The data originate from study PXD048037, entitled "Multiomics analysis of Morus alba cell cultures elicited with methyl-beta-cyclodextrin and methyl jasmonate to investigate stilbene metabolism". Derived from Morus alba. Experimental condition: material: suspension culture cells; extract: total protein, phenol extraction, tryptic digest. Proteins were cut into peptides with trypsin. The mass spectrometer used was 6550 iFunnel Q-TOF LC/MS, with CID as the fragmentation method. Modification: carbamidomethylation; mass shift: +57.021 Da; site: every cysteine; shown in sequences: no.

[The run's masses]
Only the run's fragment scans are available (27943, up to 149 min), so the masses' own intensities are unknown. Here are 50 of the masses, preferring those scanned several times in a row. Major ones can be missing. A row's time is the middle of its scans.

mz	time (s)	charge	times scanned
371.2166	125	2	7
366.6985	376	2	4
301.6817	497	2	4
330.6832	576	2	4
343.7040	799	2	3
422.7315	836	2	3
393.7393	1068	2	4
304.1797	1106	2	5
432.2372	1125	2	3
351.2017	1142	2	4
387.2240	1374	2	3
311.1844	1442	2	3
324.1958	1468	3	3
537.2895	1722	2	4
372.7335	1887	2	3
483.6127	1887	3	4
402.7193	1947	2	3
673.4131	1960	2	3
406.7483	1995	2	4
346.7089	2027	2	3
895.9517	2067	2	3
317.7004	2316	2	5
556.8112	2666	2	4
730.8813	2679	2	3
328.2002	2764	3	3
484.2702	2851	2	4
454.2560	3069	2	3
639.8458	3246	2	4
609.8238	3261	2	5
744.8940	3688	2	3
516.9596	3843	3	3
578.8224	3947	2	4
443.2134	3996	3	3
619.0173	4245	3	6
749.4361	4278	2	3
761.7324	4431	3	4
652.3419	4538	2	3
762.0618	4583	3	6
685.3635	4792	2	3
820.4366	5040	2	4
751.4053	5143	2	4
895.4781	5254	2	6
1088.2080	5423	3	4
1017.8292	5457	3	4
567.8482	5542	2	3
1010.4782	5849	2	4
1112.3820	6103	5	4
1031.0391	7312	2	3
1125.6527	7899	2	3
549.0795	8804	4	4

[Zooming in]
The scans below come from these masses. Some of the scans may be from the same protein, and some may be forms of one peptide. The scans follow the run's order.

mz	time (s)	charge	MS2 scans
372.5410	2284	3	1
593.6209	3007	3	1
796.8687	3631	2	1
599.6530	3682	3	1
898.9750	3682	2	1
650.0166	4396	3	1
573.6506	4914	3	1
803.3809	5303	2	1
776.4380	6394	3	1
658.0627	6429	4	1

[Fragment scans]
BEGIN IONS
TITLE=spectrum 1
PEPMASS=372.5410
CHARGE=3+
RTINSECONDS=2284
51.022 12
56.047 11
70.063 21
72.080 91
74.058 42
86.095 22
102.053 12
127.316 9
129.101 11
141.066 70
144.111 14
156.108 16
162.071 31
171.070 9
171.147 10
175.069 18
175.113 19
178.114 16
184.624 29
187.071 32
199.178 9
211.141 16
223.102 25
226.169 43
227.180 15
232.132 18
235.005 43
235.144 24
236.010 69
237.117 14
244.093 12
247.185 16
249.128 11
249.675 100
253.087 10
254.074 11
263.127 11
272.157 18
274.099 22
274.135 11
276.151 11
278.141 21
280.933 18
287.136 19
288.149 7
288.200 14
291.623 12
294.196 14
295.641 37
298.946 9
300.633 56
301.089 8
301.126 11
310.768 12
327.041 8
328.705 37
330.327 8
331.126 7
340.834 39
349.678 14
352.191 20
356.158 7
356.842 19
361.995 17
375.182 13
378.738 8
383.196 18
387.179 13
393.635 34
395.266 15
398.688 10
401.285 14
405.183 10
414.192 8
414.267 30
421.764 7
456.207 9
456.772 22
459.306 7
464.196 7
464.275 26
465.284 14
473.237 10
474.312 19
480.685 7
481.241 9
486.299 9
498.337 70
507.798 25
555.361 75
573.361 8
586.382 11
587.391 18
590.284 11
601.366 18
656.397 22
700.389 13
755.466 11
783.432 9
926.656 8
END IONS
Assignments: 249.675 = y4++, 72.080 = imm. V, 555.361 = y5, 498.337 = y4, 328.705 = y6++, 187.071 = b2, 274.099 = b3, 656.397 = y6, 86.095 = imm. L/I, 70.063 = imm. P, 288.200 = y2, 401.285 = y3, 102.053 = imm. E, 755.466 = y7, 421.764 = y8++
Putative peptide: GESSVTGPLIR (confidence 99%)
Protein: Protein disulfide-isomerase (L484_013361, W9R743, Morus notabilis)

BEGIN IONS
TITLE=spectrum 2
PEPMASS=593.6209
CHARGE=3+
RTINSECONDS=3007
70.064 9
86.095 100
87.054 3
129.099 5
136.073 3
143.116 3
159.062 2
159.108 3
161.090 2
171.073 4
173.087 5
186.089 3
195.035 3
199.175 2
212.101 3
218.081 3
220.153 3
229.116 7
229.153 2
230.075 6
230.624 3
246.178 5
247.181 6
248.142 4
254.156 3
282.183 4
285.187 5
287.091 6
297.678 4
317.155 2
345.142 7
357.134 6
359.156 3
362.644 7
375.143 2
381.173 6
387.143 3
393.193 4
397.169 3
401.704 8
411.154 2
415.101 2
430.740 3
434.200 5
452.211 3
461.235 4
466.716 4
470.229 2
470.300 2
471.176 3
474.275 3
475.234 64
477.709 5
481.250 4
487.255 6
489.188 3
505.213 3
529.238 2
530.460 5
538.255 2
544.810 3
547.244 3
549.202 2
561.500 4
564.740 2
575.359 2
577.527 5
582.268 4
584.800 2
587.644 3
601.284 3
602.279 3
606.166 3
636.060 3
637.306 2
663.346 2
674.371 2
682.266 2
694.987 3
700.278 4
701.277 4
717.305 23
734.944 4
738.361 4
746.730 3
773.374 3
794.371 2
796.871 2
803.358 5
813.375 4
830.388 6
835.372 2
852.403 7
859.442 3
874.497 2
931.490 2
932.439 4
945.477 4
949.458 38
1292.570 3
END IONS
Assignments: 86.095 = imm. L/I, 475.234 = y8++, 949.458 = y8, 717.305 = b7, 70.064 = imm. P, 229.116 = b2, 852.403 = y7, 830.388 = b8, 230.075 = ND internal, 246.178 = y2, 813.375 = b8-NH3, 466.716 = y8-NH3++, 700.278 = b7-NH3, 738.361 = y6, 932.439 = y8-NH3, 212.101 = PN internal, 602.279 = b6, 87.054 = imm. N, 637.306 = y11-H2O++, 470.229 = b5-H2O, 835.372 = y7-NH3, 229.153 = y2-NH3
Putative peptide: LDSTANDIPNDTFEVK (confidence 90%)
Protein: Protein disulfide-isomerase (L484_013361, W9R743, Morus notabilis)

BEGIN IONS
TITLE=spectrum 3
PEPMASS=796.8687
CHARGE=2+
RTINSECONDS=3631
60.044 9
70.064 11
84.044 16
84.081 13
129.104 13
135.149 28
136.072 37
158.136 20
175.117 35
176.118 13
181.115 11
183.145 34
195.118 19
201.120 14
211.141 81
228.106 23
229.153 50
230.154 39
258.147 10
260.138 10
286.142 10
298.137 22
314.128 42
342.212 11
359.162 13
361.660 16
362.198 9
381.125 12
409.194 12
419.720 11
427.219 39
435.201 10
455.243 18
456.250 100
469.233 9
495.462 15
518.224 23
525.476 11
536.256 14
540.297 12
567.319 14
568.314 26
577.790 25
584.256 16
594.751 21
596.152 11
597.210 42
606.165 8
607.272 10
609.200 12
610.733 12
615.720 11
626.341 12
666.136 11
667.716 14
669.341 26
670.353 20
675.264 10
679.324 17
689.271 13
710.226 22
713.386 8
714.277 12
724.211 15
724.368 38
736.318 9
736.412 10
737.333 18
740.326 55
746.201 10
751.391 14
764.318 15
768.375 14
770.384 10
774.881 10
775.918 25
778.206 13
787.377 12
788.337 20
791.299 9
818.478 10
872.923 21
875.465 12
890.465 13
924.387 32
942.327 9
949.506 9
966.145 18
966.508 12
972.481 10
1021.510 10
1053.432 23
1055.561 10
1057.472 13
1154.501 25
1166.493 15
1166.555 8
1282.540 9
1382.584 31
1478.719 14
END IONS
Assignments: 211.141 = b2, 740.326 = y13++, 427.219 = b4, 175.117 = y1, 183.145 = a2, 924.387 = y8, 1382.584 = y12, 669.341 = b6, 1053.432 = y9, 518.224 = y9-H2O++, 788.337 = precursor-NH3++, 84.044 = imm. E-H2O, 1166.493 = y10, 536.256 = y4, 1057.472 = b10, 540.297 = b5, 70.064 = imm. P, 607.272 = y5, 736.318 = y6, 60.044 = imm. S
Putative peptide: IPTDLEGMEASME[Methyl]R (confidence 60%); IPTDLEGME[Methyl]ASMER (confidence 15%)
The site of the modification is ambiguous.
Protein: EIF3F/CSN6-like C-terminal domain-containing protein (L484_026378, W9QY95, Morus notabilis), if the peptide is right

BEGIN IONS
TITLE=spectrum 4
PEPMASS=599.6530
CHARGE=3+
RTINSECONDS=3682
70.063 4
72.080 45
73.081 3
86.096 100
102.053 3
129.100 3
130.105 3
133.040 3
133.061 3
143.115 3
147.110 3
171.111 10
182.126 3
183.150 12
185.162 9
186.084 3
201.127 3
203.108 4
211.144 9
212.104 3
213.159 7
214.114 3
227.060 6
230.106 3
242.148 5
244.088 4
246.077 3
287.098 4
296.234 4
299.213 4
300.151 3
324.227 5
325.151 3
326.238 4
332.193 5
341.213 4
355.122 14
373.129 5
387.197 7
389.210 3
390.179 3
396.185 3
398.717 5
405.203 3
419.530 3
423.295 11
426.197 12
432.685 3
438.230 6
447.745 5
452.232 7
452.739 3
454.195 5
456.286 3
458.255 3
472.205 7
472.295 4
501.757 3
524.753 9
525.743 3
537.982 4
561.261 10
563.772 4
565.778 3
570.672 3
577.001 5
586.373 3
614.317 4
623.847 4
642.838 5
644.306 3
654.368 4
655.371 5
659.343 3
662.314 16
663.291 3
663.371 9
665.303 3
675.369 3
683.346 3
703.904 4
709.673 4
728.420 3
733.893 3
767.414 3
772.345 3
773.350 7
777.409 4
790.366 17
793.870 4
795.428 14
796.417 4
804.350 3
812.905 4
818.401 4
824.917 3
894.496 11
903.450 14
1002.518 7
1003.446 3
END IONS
Assignments: 86.096 = imm. L/I, 72.080 = imm. V, 790.366 = y7, 662.314 = y6, 355.122 = b3-H2O, 795.428 = b7, 903.450 = y8, 183.150 = PL-CO internal, 894.496 = b8, 423.295 = VPLI internal, 561.261 = y5, 211.144 = PL internal, 663.371 = y12++, 185.162 = IV-CO internal, 213.159 = IV internal, 773.350 = y7-NH3, 1002.518 = y9, 472.205 = b4, 452.232 = y8++, 454.195 = b4-H2O, 373.129 = b3, 332.193 = y3, 242.148 = IQ internal, 324.227 = PLI internal, 654.368 = y12-H2O++, 777.409 = b7-H2O, 703.904 = y13-H2O++, 287.098 = NDG internal, 70.063 = imm. P, 501.757 = y9++, 644.306 = y6-H2O, 665.303 = b6-NH3, 147.110 = y1, 772.345 = y7-H2O
Putative peptide: EDQVPLIVIQTNDGQK (confidence 99%)
Protein: Protein disulfide-isomerase (L484_013361, W9R743, Morus notabilis)

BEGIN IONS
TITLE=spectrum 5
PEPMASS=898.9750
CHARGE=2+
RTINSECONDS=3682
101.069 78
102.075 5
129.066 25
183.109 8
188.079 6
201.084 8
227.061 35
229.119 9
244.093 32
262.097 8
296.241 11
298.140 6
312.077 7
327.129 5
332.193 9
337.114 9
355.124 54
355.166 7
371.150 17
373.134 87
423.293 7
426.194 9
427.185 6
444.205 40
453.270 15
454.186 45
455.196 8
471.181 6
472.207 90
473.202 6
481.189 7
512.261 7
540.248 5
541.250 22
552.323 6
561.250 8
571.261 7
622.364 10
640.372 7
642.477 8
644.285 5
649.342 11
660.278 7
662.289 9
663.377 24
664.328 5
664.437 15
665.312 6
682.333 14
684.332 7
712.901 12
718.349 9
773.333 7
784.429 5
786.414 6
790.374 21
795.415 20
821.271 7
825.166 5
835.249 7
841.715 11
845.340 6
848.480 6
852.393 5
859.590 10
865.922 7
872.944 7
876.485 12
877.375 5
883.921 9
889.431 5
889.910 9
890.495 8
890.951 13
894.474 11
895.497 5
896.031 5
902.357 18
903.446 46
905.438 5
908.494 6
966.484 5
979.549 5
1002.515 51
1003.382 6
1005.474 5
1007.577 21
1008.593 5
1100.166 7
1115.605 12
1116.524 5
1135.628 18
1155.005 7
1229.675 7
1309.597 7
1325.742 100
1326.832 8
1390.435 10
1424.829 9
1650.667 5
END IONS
Same neutral mass as scan 4, at another charge and at about the same time. The peaks in common include that scan's b3, b4, b7, y3, y7, y8, y9 and y12++.
Assignments: 1325.742 = y12, 472.207 = b4, 373.134 = b3, 101.069 = imm. Q, 355.124 = b3-H2O, 1002.515 = y9, 903.446 = y8, 454.186 = b4-H2O, 444.205 = a4, 244.093 = DQ internal, 663.377 = y12++, 1007.577 = b9, 790.374 = y7, 795.415 = b7, 1135.628 = b10, 664.437 = PLIVIQ internal, 682.333 = b6, 876.485 = b8-H2O, 712.901 = y13++, 1115.605 = y10, 1424.829 = y13, 332.193 = y3, 423.293 = VPLI internal, 773.333 = y7-NH3, 665.312 = b6-NH3, 664.328 = b6-H2O
Putative peptide: EDQVPLIVIQTNDGQK (confidence 99%)
Protein: Protein disulfide-isomerase (L484_013361, W9R743, Morus notabilis)

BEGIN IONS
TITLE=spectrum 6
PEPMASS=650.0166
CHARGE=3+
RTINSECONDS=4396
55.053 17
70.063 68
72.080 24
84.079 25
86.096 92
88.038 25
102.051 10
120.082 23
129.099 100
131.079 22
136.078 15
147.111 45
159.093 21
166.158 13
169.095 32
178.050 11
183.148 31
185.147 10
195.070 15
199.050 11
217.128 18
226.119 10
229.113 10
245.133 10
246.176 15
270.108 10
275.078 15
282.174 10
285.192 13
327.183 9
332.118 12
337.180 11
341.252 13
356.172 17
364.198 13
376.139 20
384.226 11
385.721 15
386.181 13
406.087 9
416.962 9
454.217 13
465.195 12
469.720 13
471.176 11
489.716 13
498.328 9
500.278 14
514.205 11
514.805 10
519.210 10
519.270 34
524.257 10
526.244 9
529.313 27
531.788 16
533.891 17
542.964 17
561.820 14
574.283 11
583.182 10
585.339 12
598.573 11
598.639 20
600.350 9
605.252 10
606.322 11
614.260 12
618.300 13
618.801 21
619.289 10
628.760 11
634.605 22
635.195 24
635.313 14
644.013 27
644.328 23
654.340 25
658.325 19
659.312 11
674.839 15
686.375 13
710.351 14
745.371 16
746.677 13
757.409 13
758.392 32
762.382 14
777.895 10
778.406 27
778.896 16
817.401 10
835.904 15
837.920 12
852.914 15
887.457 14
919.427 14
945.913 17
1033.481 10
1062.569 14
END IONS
Assignments: 86.096 = imm. L/I, 70.063 = imm. P, 147.111 = y1, 758.392 = y13++, 644.013 = precursor-H2O+++, 529.313 = y4, 84.079 = imm. K-NH3, 88.038 = imm. D, 72.080 = imm. V, 644.328 = b5, 159.093 = imm. W, 217.128 = b3++, 531.788 = y9++, 136.078 = imm. Y, 246.176 = y2, 674.839 = b11++, 710.351 = b12++, 1062.569 = y9, 618.300 = b10++, 757.409 = b6, 600.350 = y5
Putative peptide: [Formyl]-YLKPNLEPDHIAPWVK (confidence 35%)
Protein: Protein disulfide-isomerase (L484_013361, W9R743, Morus notabilis), if the peptide is right

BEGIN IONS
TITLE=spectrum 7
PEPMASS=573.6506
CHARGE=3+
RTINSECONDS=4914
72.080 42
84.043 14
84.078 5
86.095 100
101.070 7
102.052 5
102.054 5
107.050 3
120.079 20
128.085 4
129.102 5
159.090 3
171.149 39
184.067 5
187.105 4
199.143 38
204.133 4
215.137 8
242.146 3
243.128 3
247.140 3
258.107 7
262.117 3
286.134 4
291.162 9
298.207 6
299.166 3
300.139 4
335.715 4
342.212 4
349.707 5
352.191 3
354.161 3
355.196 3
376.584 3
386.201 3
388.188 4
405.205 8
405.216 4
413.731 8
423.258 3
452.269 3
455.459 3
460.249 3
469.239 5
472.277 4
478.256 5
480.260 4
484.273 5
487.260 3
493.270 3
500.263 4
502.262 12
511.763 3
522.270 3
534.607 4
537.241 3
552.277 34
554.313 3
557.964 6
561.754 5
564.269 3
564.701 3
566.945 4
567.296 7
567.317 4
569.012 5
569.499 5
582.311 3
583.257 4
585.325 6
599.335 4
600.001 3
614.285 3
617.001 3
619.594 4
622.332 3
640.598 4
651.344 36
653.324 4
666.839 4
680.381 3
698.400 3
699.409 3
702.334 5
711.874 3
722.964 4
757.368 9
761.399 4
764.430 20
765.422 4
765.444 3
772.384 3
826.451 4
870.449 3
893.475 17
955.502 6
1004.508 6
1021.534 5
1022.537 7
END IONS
Assignments: 86.095 = imm. L/I, 72.080 = imm. V, 171.149 = a2, 199.143 = b2, 651.344 = y6, 552.277 = y5, 764.430 = y7, 120.079 = imm. F, 893.475 = y8, 84.043 = imm. E-H2O, 502.262 = y9-H2O++, 291.162 = y3, 405.205 = y4, 215.137 = TL internal, 101.070 = imm. Q, 258.107 = QE internal, 1022.537 = y9 M+1, 585.325 = b6, 1004.508 = y9-NH3, 298.207 = b3, 955.502 = b9, 1021.534 = y9, 129.102 = y1-H2O, 484.273 = b5, 102.054 = imm. E, 567.317 = b6-H2O, 204.133 = y2, 826.451 = b8, 388.188 = y4-NH3, 187.105 = y2-NH3, 666.839 = y12-H2O++, 262.117 = FN internal, 698.400 = b7, 247.140 = VF internal, 680.381 = b7-H2O
Putative peptide: VVVADTLQEIVFNSGK (confidence 99%)
Protein: Protein disulfide-isomerase (L484_013361, W9R743, Morus notabilis)

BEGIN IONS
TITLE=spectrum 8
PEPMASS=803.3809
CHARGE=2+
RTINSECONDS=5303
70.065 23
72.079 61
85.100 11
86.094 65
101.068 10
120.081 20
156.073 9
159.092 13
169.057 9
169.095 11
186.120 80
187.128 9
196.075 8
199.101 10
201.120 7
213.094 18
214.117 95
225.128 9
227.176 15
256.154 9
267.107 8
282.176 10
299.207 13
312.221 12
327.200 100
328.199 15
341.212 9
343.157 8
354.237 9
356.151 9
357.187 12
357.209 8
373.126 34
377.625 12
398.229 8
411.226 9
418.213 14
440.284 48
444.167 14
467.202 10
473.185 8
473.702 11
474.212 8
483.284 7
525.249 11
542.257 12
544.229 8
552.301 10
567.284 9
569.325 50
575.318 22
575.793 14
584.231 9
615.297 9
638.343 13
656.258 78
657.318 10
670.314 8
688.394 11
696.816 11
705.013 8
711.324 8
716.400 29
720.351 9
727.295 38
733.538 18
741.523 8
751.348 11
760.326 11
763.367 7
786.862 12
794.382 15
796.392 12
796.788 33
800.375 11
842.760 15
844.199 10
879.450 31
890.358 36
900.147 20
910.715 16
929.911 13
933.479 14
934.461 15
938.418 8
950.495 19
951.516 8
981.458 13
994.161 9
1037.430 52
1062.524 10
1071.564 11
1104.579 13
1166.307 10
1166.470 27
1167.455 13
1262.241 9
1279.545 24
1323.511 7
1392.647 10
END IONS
Assignments: 327.200 = b3, 214.117 = b2, 186.120 = a2, 656.258 = y5, 86.094 = imm. L/I, 72.079 = imm. V, 1037.430 = y8, 569.325 = b5, 440.284 = b4, 727.295 = y6, 890.358 = y7, 373.126 = y3, 879.450 = b7, 716.400 = b6, 1166.470 = y9, 1279.545 = y10, 70.065 = imm. P, 120.081 = imm. F, 950.495 = b8, 213.094 = y2, 227.176 = LL internal, 444.167 = PWC internal, 933.479 = b8-NH3, 299.207 = a3, 159.092 = imm. W, 688.394 = a6, 696.816 = y11++, 169.095 = AP internal, 552.301 = b5-NH3, 1392.647 = y11
Putative peptide: NVLLEFYAPWCGH (confidence 99%)
Protein: Protein disulfide-isomerase (L484_013361, W9R743, Morus notabilis)

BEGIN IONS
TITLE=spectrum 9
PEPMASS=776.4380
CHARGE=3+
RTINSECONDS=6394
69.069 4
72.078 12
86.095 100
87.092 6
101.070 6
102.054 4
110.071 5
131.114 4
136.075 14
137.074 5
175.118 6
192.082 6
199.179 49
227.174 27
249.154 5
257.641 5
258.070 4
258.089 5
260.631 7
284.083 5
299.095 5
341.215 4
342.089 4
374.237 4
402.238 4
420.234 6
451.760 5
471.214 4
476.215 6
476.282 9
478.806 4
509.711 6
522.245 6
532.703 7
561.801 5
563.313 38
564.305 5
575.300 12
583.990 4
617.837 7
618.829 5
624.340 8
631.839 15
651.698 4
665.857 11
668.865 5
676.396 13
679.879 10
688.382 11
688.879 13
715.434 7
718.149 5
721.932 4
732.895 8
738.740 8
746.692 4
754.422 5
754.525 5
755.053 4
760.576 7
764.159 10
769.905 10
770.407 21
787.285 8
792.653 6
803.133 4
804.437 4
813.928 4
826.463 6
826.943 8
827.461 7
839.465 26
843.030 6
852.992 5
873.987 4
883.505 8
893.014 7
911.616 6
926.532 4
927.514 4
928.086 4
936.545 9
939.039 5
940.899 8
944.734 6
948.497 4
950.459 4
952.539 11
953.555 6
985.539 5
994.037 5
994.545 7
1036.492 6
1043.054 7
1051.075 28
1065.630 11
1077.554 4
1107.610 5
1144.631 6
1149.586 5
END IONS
Assignments: 86.095 = imm. L/I, 199.179 = a2, 563.313 = y5, 1051.075 = y18++, 227.174 = b2, 839.465 = y7, 631.839 = b11++, 136.075 = imm. Y, 676.396 = y6, 688.879 = b12++ M+1, 575.300 = b10++, 1065.630 = y9, 688.382 = b12++, 952.539 = y8, 679.879 = b12-NH3++, 476.282 = y4, 936.545 = y16++, 738.740 = y19+++, 994.545 = y17++ M+1, 893.014 = y15++, 827.461 = y14-H2O++, 175.118 = y1, 1036.492 = b9, 826.463 = b14++, 420.234 = y7++, 101.070 = imm. Q, 994.037 = y17++, 1107.610 = y19++, 110.071 = imm. H, 1149.586 = b10, 985.539 = y17-NH3++, 927.514 = y16-H2O++, 341.215 = b3, 926.532 = b16++, 873.987 = b15-H2O++
Putative peptide: LLNDSLQDHLLLLYLSSITR (confidence 99%)
Protein: EIF3F/CSN6-like C-terminal domain-containing protein (L484_026378, W9QY95, Morus notabilis)

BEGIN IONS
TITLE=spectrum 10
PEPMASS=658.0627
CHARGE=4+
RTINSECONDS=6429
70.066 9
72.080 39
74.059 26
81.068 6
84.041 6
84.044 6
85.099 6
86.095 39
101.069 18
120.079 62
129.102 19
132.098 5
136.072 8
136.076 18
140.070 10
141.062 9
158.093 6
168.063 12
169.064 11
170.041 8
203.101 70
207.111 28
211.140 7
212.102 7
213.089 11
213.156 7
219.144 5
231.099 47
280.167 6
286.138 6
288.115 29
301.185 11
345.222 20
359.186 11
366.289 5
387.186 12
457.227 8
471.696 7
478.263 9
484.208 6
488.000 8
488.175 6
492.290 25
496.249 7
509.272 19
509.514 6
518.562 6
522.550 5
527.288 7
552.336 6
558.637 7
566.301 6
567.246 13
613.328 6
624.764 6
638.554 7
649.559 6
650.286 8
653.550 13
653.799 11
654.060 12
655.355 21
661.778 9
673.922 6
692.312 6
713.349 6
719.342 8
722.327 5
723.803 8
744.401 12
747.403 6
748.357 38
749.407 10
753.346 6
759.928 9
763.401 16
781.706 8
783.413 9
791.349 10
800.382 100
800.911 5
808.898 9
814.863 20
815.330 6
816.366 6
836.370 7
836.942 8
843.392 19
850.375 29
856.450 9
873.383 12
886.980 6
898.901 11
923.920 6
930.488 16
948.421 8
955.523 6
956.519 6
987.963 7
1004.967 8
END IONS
Assignments: 203.101 = a2, 120.079 = imm. F, 231.099 = b2, 86.095 = imm. L/I, 72.080 = imm. V, 288.115 = b3, 74.059 = a1, 492.290 = y4, 655.355 = y5, 345.222 = y3, 101.069 = imm. Q, 136.076 = imm. Y, 930.488 = y7, 653.550 = precursor-H2O++++, 387.186 = b4, 213.089 = b2-H2O, 653.799 = precursor-NH3++++, 898.901 = y16++, 783.413 = y6, 1004.967 = y18++, 948.421 = y17++, 457.227 = y7-NH3++, 158.093 = y1-NH3, 286.138 = EGV internal, 84.044 = imm. E-H2O
Putative peptide: TEGVSFLVGDLEASQGAFQYFGLR + a potassium ion in place of a proton (+37.956 Da) (site open) (confidence 40%)
Protein: Protein disulfide-isomerase (L484_013361, W9R743, Morus notabilis), if the peptide is right

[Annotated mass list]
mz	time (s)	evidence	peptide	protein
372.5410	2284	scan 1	GESSVTGPLIR	Protein disulfide-isomerase (W9R743)
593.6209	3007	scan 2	LDSTANDIPNDTFEVK	Protein disulfide-isomerase (W9R743)
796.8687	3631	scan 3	IPTDLEGMEASME[Methyl]R (uncertain)	EIF3F/CSN6-like C-terminal domain-containing protein (W9QY95), if the peptide is right
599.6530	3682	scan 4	EDQVPLIVIQTNDGQK	Protein disulfide-isomerase (W9R743)
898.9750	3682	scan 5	EDQVPLIVIQTNDGQK	Protein disulfide-isomerase (W9R743)
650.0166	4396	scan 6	[Formyl]-YLKPNLEPDHIAPWVK (only a guess)	Protein disulfide-isomerase (W9R743), if the peptide is right
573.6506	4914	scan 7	VVVADTLQEIVFNSGK	Protein disulfide-isomerase (W9R743)
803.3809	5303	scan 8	NVLLEFYAPWCGH	Protein disulfide-isomerase (W9R743)
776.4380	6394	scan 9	LLNDSLQDHLLLLYLSSITR	EIF3F/CSN6-like C-terminal domain-containing protein (W9QY95)
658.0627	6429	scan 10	TEGVSFLVGDLEASQGAFQYFGLR with a potassium ion in place of a proton (+37.956 Da) (unlocalised) (only a guess)	Protein disulfide-isomerase (W9R743), if the peptide is right

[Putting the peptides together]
- Scans 1, 2, 4, 5, 7 and 8: 5 peptides of Protein disulfide-isomerase (L484_013361, W9R743, Morus notabilis). These scans cover residues 203-213, 320-335, 377-405 and 431-446 of its 502 residues. Scans 6 and 10 may belong here too.